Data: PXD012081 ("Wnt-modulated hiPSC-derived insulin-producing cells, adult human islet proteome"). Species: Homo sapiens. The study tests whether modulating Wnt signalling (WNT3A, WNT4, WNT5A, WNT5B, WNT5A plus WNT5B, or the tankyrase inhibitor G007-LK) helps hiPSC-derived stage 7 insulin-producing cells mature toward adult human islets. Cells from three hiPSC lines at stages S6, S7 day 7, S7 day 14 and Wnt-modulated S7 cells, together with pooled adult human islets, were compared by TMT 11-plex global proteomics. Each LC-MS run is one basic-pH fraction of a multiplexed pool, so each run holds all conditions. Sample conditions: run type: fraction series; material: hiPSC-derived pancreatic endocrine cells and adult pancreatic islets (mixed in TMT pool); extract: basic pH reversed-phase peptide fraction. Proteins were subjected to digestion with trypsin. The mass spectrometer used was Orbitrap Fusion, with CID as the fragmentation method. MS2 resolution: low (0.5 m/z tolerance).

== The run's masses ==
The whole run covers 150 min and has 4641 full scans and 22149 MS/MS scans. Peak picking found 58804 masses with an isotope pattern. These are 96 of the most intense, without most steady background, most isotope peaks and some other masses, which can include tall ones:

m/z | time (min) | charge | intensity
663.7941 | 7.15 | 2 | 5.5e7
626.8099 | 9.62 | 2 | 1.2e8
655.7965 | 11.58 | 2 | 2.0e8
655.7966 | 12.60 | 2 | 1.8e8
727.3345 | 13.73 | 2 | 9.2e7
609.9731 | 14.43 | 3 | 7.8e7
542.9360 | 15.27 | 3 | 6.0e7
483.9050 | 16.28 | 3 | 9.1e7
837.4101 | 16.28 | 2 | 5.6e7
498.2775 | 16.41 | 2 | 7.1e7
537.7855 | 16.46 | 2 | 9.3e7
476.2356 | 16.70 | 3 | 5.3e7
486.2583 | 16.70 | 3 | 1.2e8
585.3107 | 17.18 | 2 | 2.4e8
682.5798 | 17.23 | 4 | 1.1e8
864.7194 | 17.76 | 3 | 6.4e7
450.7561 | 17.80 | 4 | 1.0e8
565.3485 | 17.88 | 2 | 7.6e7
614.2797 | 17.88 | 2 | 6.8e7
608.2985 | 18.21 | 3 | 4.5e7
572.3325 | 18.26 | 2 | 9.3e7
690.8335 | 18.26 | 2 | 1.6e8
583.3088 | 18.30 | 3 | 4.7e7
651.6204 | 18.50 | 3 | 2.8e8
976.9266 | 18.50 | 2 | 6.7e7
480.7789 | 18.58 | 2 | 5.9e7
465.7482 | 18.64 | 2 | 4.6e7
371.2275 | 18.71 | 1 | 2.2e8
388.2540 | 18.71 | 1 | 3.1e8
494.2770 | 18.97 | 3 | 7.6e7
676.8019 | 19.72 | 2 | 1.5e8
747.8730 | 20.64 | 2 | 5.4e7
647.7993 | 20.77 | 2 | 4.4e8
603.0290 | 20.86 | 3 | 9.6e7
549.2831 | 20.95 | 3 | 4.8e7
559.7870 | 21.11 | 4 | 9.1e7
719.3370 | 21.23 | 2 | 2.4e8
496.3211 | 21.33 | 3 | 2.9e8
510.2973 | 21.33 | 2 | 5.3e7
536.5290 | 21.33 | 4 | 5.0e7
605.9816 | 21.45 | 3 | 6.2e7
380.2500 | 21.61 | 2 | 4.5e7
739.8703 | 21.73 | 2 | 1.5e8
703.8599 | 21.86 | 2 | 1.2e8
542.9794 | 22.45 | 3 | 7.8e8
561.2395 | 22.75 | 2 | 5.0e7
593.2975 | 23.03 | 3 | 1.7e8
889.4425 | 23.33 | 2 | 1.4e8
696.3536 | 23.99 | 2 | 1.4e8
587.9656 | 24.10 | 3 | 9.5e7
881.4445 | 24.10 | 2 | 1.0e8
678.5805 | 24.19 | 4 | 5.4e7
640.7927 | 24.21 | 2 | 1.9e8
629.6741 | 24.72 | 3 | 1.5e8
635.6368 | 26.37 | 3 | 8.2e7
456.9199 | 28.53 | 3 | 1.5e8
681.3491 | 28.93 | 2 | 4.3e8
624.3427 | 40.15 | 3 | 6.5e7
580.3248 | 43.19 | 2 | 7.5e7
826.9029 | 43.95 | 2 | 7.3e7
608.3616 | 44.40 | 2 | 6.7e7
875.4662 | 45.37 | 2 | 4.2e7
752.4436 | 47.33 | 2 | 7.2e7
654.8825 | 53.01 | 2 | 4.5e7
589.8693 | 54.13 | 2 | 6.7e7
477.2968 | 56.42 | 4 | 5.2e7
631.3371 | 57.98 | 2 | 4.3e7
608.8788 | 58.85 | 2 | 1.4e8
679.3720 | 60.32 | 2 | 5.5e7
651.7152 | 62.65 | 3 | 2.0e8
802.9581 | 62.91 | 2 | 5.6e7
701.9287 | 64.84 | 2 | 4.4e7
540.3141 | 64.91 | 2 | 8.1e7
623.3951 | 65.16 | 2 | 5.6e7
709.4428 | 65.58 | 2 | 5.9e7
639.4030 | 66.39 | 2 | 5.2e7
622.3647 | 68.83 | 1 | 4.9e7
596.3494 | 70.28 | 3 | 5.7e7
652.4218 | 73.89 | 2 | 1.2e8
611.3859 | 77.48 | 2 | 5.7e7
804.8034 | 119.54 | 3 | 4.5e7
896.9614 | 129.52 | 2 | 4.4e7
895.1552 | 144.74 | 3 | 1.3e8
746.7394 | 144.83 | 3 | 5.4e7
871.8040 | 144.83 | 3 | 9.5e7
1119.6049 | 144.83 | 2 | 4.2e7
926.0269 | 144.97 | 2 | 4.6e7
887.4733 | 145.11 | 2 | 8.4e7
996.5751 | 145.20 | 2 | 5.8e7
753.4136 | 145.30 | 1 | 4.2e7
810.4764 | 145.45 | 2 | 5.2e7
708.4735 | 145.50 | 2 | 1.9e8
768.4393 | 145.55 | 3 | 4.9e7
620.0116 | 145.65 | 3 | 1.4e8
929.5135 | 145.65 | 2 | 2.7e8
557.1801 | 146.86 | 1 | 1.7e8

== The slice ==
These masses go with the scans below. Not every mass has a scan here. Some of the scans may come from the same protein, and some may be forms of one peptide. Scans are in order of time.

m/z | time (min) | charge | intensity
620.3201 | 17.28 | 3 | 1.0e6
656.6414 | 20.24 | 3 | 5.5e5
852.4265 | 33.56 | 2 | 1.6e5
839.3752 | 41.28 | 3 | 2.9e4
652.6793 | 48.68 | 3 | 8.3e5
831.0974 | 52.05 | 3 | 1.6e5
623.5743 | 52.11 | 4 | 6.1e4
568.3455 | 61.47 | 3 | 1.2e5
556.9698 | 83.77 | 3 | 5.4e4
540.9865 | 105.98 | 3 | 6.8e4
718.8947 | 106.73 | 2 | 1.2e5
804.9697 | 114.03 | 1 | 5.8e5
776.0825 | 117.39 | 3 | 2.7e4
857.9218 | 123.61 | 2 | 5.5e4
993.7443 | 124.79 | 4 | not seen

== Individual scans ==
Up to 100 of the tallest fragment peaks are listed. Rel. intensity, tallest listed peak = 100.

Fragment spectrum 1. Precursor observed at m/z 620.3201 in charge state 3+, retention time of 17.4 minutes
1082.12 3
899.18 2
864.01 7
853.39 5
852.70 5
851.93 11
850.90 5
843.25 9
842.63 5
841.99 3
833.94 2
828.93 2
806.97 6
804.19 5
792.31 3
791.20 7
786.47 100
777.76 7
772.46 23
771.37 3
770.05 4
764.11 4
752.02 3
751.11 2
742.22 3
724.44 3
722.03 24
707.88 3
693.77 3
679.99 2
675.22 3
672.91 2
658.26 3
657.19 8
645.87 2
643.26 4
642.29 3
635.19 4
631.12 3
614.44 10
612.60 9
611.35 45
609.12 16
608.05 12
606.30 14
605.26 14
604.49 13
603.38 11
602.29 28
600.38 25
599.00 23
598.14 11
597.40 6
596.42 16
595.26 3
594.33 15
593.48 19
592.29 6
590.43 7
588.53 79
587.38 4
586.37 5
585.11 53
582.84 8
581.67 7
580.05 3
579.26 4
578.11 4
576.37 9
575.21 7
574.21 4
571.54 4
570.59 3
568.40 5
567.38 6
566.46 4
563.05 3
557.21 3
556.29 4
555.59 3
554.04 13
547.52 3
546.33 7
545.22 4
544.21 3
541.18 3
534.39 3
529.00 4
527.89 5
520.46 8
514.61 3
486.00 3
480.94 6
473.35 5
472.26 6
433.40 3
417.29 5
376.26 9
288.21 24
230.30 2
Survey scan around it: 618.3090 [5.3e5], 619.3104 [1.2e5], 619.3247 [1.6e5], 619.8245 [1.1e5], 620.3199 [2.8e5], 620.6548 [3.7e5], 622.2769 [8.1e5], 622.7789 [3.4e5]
Ion assignments:
ion	m/z
y(2) +IR	288.21
y(3) +E	417.29
y(4) +E	546.33
y(9)++	609.12
b(2) +[TMT6plex]-QN	472.26
b(3) +L	585.11
b(4) +G	642.29
b(10)++	722.03
b(11)++ +E	786.47
b(12)++ +I	843.25
y(9)-H2O++	600.38
Putative peptide: [TMT6plex]-QNLGQEREEEEIR
P(correct): 0.99
Protein: Centrosome-associated protein CEP250 (CEP250, Q9BV73)

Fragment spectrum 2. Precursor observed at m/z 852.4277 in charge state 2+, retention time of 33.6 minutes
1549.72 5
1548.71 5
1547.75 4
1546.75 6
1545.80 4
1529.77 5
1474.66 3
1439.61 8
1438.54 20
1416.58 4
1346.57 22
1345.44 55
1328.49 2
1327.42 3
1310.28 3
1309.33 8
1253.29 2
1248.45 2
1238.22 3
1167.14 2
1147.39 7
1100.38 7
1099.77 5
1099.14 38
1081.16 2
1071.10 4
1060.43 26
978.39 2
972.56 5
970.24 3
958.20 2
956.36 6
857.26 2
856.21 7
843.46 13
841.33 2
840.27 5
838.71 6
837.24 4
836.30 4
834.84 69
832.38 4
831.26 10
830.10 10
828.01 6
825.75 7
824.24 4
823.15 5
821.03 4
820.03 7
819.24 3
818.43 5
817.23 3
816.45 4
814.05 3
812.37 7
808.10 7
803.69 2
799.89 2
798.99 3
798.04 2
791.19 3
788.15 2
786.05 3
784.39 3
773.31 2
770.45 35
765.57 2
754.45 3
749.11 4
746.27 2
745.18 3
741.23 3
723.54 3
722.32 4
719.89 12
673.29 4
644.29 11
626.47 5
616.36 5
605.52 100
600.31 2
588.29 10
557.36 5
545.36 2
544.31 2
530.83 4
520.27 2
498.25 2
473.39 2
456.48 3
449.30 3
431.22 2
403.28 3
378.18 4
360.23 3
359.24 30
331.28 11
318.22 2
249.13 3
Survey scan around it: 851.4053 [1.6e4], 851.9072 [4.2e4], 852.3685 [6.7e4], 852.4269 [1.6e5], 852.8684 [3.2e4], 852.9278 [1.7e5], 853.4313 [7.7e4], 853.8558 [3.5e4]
Ion assignments:
ion	m/z
y(5)	605.52
y(7) +GE	791.19
y(10) +PDG	1060.43
y(11) +S	1147.39
y(12) +T	1248.45
y(13) +P	1345.44
b(1) +[TMT6plex]-E	359.24
b(3) +PT	557.36
b(4) +S	644.29
b(5) +P	741.23
b(6) +D	856.21
b(8) +GG	970.24
b(9) +E	1099.14
b(12) +PGY	1416.58
b(13) +I	1529.77
y(5)-NH3	588.29
y(7)-H2O	773.31
a(1)	331.28
precursor-H2O++	843.46
b(1) iso1	360.23
b(6) iso1	857.26
y(13) iso1	1346.57
Putative peptide: [TMT6plex]-EPTSPDGGEPGYIR
P(correct): 0.99
Protein: Phospholipid-transporting ATPase ABCA3 (ABCA3, Q99758)

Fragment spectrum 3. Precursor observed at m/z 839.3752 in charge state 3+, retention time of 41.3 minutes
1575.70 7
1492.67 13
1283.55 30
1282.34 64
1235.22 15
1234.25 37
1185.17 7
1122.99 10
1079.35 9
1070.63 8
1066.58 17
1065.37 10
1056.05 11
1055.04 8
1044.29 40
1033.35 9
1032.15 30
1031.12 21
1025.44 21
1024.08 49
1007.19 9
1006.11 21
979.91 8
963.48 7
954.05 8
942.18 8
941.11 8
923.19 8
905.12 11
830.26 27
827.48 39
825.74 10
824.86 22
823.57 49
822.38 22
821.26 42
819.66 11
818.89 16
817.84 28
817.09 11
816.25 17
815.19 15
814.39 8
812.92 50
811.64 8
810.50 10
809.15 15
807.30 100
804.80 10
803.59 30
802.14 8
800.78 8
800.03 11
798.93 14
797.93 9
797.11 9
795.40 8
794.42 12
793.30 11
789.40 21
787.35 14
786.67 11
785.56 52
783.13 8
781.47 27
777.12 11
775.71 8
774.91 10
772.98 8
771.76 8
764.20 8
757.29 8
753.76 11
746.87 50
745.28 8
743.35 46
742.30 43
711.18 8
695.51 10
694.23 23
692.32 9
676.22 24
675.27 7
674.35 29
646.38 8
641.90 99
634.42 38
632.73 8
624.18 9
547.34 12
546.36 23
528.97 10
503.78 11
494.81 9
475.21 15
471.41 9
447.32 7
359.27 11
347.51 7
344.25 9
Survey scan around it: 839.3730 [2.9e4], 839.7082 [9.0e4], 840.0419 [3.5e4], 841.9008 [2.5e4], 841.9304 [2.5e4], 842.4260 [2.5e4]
Ion assignments:
ion	m/z
y(6)	694.23
y(6)++	347.51
y(8) +C[Carbamidomethyl]S	941.11
y(10) +ED	1185.17
y(11) +P	1282.34
y(11)++	641.90
y(13) +PL	1492.67
y(13)++	746.87
y(14)++ +T	797.11
b(4)	676.22
b(6) +C[Carbamidomethyl]S	923.19
b(7) +T	1024.08
b(9) +PL	1234.25
b(17)++	1079.35
b(18)++ +S	1122.99
y(7)-NH3	764.20
b(9) iso1	1235.22
Putative peptide: [TMT6plex]-DMAEC[Carbamidomethyl]STPLPEDC[Carbamidomethyl]SPTHSPR
P(correct): 0.99
Protein: A-kinase anchor protein 13 (AKAP13, Q12802)

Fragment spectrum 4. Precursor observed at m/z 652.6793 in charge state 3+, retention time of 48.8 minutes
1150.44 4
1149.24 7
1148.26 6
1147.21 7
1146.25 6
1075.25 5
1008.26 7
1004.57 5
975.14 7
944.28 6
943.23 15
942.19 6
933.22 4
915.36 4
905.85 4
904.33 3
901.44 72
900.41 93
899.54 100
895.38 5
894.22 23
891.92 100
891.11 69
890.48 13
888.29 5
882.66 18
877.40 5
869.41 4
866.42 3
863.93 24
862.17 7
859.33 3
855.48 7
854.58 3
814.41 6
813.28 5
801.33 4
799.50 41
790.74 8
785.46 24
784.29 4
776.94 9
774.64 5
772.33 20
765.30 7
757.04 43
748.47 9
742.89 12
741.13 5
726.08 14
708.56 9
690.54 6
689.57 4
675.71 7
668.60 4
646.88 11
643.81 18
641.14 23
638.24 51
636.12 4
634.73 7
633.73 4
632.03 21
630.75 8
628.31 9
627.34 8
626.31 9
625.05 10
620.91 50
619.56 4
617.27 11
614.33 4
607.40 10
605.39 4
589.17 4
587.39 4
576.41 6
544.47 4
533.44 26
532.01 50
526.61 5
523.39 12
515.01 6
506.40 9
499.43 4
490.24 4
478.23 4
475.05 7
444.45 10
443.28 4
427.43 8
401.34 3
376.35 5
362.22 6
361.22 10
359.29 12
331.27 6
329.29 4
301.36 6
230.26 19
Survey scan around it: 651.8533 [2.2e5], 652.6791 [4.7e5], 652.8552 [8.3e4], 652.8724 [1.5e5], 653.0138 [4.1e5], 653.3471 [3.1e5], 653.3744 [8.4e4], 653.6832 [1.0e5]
Ion assignments:
ion	m/z
y(4)	444.45
y(5) +K[TMT6plex]	801.33
y(7)++ +NF	532.01
y(9)++ +GE	625.05
y(11)++ +TT	726.08
y(12)++ +F	799.50
y(12)+++	533.44
b(1) +[TMT6plex]-E	359.29
b(2) +F	506.40
b(3) +T	607.40
b(4) +T	708.56
b(5) +G	765.30
b(9)++	757.04
b(10)++ +G	785.46
b(12)++ +PD	891.92
b(12)-H2O++	882.66
a(1)	331.27
precursor-H2O+++	646.88
Putative peptide: [TMT6plex]-EFTTGENFK[TMT6plex]GPDR
P(correct): 0.99
Protein: Sulfhydryl oxidase 2 (QSOX2, Q6ZRP7)

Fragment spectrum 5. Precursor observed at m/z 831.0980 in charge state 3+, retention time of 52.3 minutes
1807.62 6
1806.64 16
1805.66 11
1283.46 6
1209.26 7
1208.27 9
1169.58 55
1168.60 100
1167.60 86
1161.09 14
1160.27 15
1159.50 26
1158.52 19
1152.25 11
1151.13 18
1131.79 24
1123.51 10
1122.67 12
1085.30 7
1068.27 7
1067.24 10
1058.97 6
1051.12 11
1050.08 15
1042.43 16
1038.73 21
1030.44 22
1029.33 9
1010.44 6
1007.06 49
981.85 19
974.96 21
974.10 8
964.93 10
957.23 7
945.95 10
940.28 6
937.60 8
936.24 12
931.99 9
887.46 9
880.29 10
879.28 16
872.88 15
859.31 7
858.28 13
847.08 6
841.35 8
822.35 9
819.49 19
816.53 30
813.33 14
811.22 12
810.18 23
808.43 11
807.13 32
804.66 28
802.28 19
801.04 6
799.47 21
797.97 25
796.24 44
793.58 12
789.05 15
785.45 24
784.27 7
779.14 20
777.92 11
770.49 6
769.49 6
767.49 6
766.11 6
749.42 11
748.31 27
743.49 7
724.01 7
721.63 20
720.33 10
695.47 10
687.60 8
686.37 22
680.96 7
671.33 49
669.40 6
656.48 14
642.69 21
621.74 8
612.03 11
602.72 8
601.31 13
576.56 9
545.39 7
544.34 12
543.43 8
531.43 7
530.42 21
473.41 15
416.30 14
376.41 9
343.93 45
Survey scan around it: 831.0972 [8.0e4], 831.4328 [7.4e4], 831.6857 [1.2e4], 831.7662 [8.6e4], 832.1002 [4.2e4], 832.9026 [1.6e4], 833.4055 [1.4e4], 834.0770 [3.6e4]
Ion assignments:
ion	m/z
y(1) +K[TMT6plex]	376.41
y(2) +P	473.41
y(3) +G	530.42
y(4) +R	686.37
y(4)++	343.93
y(6) +GD	858.28
y(9)++ +GAV	543.43
y(11)++ +PT	642.69
y(12)++ +G	671.33
y(13)++ +T	721.63
y(15)++ +GN	807.13
y(16)++ +M	872.88
y(17)++ +F	945.95
y(18)++ +G	974.96
y(19)++ +Q	1038.73
b(2) +[TMT6plex]-GE	416.30
b(3) +Q	544.34
b(4) +G	601.31
b(5) +F	748.31
b(6) +M	879.28
b(7) +G	936.24
b(17)	1805.66
b(18)++ +R	981.85
b(20)++ +GP	1058.97
y(4)-NH3	669.40
y(5)-NH3	784.27
y(6)-NH3	841.35
y(14)-H2O++	769.49
b(15)-H2O++	808.43
a(5)	720.33
y(3) iso1	531.43
b(5) iso1	749.42
y(6) iso1	859.31
b(6) iso1	880.29
Putative peptide: [TMT6plex]-GEQGFMGNTGPTGAVGDRGPK[TMT6plex]
P(correct): 0.99
Protein: Collagen alpha-2(IV) chain (COL4A2, P08572)

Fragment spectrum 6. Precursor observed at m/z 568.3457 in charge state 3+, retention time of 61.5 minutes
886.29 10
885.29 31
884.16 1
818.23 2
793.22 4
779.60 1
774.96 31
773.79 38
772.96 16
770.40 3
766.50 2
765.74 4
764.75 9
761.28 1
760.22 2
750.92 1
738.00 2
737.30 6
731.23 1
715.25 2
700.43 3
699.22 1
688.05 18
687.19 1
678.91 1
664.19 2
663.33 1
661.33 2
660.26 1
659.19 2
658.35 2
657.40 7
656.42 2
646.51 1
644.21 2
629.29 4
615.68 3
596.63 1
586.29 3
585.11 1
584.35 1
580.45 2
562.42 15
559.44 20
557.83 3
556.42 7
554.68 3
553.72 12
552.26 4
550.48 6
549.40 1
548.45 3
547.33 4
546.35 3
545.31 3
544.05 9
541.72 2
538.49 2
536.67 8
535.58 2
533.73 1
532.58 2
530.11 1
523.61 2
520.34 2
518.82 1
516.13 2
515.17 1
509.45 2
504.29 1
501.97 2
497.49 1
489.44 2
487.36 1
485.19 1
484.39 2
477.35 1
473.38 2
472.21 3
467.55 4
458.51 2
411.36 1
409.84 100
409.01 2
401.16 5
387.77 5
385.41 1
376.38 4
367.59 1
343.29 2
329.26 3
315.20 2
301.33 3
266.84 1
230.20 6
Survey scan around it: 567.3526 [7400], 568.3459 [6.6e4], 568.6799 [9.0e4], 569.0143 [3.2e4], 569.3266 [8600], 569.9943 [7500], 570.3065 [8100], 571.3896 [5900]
Ion assignments:
ion	m/z
y(5)	818.23
y(5)++	409.84
y(9)++	615.68
y(11)++ +GS	688.05
b(4)	544.05
b(6) +LL	770.40
b(7) +D	885.29
b(11)++	764.75
precursor-H2O+++	562.42
b(7) iso1	886.29
Putative peptide: [TMT6plex]-VGSALLDTANK[TMT6plex]R
P(correct): 0.99
Protein: Cadherin EGF LAG seven-pass G-type receptor 2 (CELSR2, Q9HCU4)

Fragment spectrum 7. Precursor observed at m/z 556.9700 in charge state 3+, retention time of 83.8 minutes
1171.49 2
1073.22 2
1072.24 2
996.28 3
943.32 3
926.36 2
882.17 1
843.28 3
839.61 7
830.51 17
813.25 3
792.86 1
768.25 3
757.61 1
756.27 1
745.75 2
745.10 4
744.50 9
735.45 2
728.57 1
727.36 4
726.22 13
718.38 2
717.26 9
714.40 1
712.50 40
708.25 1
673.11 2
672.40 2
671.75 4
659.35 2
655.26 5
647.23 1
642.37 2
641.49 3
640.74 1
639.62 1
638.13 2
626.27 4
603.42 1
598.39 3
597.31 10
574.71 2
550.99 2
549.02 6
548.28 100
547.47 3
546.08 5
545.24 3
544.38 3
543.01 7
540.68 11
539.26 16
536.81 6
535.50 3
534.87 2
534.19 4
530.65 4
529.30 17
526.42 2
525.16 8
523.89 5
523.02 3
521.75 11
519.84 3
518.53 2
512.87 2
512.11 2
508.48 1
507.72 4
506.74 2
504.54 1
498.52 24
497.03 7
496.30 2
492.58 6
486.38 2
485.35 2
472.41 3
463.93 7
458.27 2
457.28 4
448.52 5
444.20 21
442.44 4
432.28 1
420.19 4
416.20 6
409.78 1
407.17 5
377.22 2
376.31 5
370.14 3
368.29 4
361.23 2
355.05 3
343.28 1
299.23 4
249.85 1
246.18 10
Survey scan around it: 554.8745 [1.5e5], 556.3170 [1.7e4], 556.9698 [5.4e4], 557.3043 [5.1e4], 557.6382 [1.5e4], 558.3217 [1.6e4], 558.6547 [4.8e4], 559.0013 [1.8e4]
Ion assignments:
ion	m/z
y(2) +AR	246.18
y(3) +D	361.23
y(4) +H	498.52
y(5) +V	597.31
y(6) +E	726.22
y(7)++ +I	420.19
b(2) +[TMT6plex]-LV	442.44
b(4) +DC[Carbamidomethyl]	717.26
b(5) +I	830.51
b(6)++ +I	472.41
b(10)++	712.50
b(3)-H2O	539.26
a(3)	529.30
y(5) iso1	598.39
b(4) iso1	718.38
y(6) iso1	727.36
Putative peptide: [TMT6plex]-LVDC[Carbamidomethyl]IIEVHDAR
P(correct): 0.99
Protein: Mitochondrial ribosome-associated GTPase 1 (MTG1, Q9BT17)

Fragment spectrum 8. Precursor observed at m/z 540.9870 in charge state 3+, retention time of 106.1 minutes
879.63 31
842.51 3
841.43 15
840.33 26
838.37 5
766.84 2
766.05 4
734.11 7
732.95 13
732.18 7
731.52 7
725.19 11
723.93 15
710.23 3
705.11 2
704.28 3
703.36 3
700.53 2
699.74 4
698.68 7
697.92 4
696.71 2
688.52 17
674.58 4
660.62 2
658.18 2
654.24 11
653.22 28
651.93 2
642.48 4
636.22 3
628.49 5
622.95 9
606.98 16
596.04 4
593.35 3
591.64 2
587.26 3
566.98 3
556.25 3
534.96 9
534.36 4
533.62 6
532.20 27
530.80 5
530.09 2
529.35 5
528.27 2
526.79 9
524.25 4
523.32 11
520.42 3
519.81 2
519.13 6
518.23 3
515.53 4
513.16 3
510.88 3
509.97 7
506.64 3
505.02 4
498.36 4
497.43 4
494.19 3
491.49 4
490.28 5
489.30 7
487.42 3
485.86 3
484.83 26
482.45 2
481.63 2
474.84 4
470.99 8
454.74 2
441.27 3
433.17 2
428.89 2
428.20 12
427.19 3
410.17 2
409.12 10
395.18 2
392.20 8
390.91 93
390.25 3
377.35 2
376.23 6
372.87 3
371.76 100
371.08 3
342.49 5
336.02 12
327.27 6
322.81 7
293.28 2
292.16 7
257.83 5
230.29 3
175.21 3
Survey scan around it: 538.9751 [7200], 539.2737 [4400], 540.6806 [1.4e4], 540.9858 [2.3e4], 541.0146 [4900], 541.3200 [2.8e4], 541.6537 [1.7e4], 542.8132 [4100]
Ion assignments:
ion	m/z
y(3) +YAR	409.12
y(4) +F	556.25
y(5) +P	653.22
y(7) +LL	879.63
b(4)++	371.76
b(5)++ +L	428.20
b(6)++ +L	484.83
b(8)++ +PF	606.98
b(9)++ +Y	688.52
b(10)++ +A	723.93
y(3)-H2O	390.91
precursor-H2O+++	534.96
y(3) iso1	410.17
y(5) iso1	654.24
Putative peptide: [TMT6plex]-QRLDLLPFYAR
P(correct): 0.99
Protein: Regulator of nonsense transcripts 2 (UPF2, Q9HAU5)

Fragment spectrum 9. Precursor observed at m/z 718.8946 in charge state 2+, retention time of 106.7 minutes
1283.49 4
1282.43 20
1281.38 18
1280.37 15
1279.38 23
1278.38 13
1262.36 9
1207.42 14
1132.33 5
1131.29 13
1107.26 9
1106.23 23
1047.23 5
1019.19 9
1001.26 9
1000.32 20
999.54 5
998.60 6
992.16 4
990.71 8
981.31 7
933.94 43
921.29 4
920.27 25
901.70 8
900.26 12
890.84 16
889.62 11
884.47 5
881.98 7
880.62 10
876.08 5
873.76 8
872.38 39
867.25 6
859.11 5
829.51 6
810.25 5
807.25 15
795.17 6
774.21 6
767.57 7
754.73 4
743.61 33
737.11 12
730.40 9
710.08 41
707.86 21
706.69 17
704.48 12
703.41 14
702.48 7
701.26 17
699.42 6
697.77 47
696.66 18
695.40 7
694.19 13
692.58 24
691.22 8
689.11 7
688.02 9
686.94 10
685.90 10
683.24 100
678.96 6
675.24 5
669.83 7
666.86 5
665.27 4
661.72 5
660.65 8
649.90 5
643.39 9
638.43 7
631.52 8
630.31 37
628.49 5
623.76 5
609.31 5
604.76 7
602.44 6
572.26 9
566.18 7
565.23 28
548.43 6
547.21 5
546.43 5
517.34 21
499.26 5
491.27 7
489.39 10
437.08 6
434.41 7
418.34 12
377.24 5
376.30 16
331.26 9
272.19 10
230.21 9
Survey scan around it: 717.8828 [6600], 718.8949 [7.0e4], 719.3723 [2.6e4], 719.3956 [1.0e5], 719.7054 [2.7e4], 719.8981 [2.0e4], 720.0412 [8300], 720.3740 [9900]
Ion assignments:
ion	m/z
y(3) +MMR	437.08
y(4) +Q	565.23
y(5) +E	694.19
y(6) +L	807.25
y(7) +L	920.27
y(8) +V	1019.19
y(9) +S	1106.23
b(1) +[TMT6plex]-T	331.26
b(2) +S	418.34
b(3) +V	517.34
b(4) +L	630.31
b(5) +L	743.61
b(6) +E	872.38
b(7) +Q	1000.32
b(9) +MM	1262.36
b(3)-H2O	499.26
a(3)	489.39
precursor-H2O++	710.08
y(4) iso1	566.18
y(7) iso1	921.29
b(7) iso1	1001.26
y(9) iso1	1107.26
Putative peptide: [TMT6plex]-TSVLLEQMMR
P(correct): 0.99
Protein: Regulator of nonsense transcripts 2 (UPF2, Q9HAU5)

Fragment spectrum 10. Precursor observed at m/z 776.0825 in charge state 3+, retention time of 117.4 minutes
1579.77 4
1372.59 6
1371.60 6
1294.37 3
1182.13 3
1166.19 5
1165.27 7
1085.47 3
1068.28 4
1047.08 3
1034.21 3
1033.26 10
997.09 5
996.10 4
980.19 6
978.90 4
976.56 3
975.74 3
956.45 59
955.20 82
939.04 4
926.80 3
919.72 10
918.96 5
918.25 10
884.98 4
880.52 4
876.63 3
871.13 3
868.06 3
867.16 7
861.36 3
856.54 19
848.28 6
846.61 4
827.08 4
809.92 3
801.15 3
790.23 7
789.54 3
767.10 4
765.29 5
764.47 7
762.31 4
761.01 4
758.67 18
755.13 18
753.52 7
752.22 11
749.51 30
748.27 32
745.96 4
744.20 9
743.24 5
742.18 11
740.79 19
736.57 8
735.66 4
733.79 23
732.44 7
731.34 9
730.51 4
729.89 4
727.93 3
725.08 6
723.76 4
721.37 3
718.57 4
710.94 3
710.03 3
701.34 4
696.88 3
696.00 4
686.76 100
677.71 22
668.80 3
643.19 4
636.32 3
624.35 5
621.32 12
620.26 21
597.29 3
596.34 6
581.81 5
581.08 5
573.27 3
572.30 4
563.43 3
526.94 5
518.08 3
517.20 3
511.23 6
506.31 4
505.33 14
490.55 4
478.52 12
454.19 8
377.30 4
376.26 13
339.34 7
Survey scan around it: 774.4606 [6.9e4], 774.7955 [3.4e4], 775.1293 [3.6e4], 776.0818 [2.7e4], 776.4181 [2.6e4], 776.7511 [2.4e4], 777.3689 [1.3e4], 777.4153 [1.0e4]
Ion assignments:
ion	m/z
y(1) +K[TMT6plex]	376.26
y(2) +E	505.33
y(3) +D	620.26
y(4) +Q	748.27
y(5) +I	861.36
y(6) +G	918.25
y(7) +D	1033.26
y(10) +PIQ	1371.60
y(10)++	686.76
b(3) +[TMT6plex]-YYS	643.19
b(4) +V	742.18
b(5) +N	856.54
b(6) +V	955.20
b(11)++	733.79
y(4)-NH3	731.34
y(10)-NH3++ or y(10)-H2O++	677.71
y(1) iso1	377.30
y(2) iso1	506.31
b(4) iso1	743.24
y(7) iso1	1034.21
y(10) iso1	1372.59
Putative peptide: [TMT6plex]-YYSVNVPIQDGIQDEK[TMT6plex]
P(correct): 0.99
Protein: Histone deacetylase 8 (HDAC8, Q9BY41)

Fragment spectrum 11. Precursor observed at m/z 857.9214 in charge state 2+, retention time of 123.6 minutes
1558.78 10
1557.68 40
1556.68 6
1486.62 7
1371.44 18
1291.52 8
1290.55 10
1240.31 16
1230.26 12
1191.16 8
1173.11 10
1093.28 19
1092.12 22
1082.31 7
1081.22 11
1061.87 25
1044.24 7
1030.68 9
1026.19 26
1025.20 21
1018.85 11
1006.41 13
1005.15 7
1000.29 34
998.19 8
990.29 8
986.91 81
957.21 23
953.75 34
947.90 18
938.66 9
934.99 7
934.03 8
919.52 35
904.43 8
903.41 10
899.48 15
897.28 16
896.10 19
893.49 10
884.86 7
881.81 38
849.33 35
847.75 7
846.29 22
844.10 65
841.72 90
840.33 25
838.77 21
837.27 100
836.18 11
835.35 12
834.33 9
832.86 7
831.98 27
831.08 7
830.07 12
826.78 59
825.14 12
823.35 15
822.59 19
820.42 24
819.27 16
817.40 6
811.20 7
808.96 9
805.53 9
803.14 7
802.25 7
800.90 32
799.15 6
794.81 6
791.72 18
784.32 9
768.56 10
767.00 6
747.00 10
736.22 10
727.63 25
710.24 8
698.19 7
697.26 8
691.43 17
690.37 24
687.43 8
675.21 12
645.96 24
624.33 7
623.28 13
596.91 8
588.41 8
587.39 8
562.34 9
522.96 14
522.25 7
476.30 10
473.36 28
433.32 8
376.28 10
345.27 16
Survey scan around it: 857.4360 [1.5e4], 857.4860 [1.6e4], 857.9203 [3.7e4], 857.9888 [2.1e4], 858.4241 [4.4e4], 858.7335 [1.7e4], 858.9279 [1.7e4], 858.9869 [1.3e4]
Ion assignments:
ion	m/z
y(6)	690.37
y(7) +E	819.27
b(1) +[TMT6plex]-D	345.27
b(2) +M	476.30
b(3) +F	623.28
b(4) +S	710.24
precursor-H2O++	849.33
Putative peptide: [TMT6plex]-DMFSGEEFGPLTR
P(correct): 0.90
Protein: Serpin I2 (SERPINI2, O75830)

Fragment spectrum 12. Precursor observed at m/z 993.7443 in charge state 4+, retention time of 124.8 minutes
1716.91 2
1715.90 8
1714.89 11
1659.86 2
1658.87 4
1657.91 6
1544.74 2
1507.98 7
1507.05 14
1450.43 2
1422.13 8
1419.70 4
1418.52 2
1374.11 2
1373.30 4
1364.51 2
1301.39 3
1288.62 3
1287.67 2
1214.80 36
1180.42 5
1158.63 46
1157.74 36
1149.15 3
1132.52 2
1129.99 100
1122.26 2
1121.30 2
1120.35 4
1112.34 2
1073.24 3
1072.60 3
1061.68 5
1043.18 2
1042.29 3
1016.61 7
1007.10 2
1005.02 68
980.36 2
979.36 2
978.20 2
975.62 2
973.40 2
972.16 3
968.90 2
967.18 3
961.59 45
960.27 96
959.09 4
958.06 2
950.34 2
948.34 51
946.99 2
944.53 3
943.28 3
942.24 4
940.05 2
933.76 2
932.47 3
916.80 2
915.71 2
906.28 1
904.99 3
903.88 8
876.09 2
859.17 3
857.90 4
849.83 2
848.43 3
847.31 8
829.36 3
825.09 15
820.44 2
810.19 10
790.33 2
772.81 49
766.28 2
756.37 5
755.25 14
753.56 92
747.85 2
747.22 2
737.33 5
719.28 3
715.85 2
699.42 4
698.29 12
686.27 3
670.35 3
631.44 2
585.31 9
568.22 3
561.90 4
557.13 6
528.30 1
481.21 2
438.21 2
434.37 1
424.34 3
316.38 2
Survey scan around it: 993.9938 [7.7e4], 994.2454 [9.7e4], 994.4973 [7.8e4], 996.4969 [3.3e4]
Ion assignments:
ion	m/z
y(3) +VK[TMT6plex]R	631.44
y(7)++	561.90
y(12)++	825.09
y(14)++ +GT	903.88
y(17)++ +GPA	1016.61
y(19)++ +P[Oxidation]P[Oxidation]	1129.99
y(19)+++	753.56
y(20)++ +G	1157.74
y(21)++ +L	1214.80
y(21)+++	810.19
y(24)++ +P[Oxidation]GF	1373.30
y(25)++ +P	1422.13
y(25)+++	948.34
y(27)++ +P[Oxidation]G	1507.05
y(27)+++	1005.02
b(5)	719.28
b(8) +AGL	960.27
b(14)	1544.74
b(15) +L	1657.91
b(16) +G	1714.89
y(6)-H2O	944.53
b(14)++ or y(20)+++	772.81
b(7) or y(5)	847.31
b(15) iso1	1658.87
b(16) iso1	1715.90
Putative peptide: [TMT6plex]-GFP[Oxidation]GDAGLP[Oxidation]GPP[Oxidation]GFLGP[Oxidation]P[Oxidation]GPAGTP[Oxidation]GQIDC[Carbamidomethyl]DTDVK[TMT6plex]R
P(correct): 0.45
Competing matches: [TMT6plex]-GFP[Oxidation]GDAGLP[Oxidation]GPP[Oxidation]GFLGPP[Oxidation]GP[Oxidation]AGTP[Oxidation]GQIDC[Carbamidomethyl]DTDVK[TMT6plex]R (0.20)
Positional isomers that this scan does not fully resolve.
Protein: Collagen alpha-2(IV) chain (COL4A2, P08572), if the peptide is right

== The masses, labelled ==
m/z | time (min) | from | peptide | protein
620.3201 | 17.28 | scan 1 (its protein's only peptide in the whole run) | [TMT6plex]-QNLGQEREEEEIR | CEP250 (rests on one peptide)
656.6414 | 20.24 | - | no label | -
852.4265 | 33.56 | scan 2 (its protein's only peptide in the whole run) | [TMT6plex]-EPTSPDGGEPGYIR | ABCA3 (rests on one peptide)
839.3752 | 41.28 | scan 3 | [TMT6plex]-DMAEC[Carbamidomethyl]STPLPEDC[Carbamidomethyl]SPTHSPR | AKAP13
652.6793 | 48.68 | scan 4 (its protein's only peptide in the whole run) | [TMT6plex]-EFTTGENFK[TMT6plex]GPDR | QSOX2 (rests on one peptide)
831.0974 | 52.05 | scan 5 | [TMT6plex]-GEQGFMGNTGPTGAVGDRGPK[TMT6plex] | COL4A2
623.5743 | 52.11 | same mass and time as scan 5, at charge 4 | [TMT6plex]-GEQGFMGNTGPTGAVGDRGPK[TMT6plex] | COL4A2
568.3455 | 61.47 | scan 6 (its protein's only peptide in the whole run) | [TMT6plex]-VGSALLDTANK[TMT6plex]R | CELSR2 (rests on one peptide)
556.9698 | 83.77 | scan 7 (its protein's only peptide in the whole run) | [TMT6plex]-LVDC[Carbamidomethyl]IIEVHDAR | MTG1 (rests on one peptide)
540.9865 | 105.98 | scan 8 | [TMT6plex]-QRLDLLPFYAR | UPF2
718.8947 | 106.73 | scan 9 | [TMT6plex]-TSVLLEQMMR | UPF2
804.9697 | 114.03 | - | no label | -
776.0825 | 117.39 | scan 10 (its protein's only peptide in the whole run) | [TMT6plex]-YYSVNVPIQDGIQDEK[TMT6plex] | HDAC8 (rests on one peptide)
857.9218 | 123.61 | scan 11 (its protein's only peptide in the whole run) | [TMT6plex]-DMFSGEEFGPLTR | SERPINI2 (rests on one peptide)
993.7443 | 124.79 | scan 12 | [TMT6plex]-GFP[Oxidation]GDAGLP[Oxidation]GPP[Oxidation]GFLGP[Oxidation]P[Oxidation]GPAGTP[Oxidation]GQIDC[Carbamidomethyl]DTDVK[TMT6plex]R (only a guess) | COL4A2, if the peptide is right

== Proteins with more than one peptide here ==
- Scans 8 and 9: 2 peptides of Regulator of nonsense transcripts 2 (UPF2, Q9HAU5). These scans cover residues 614-624 and 724-733 of its 1272 residues.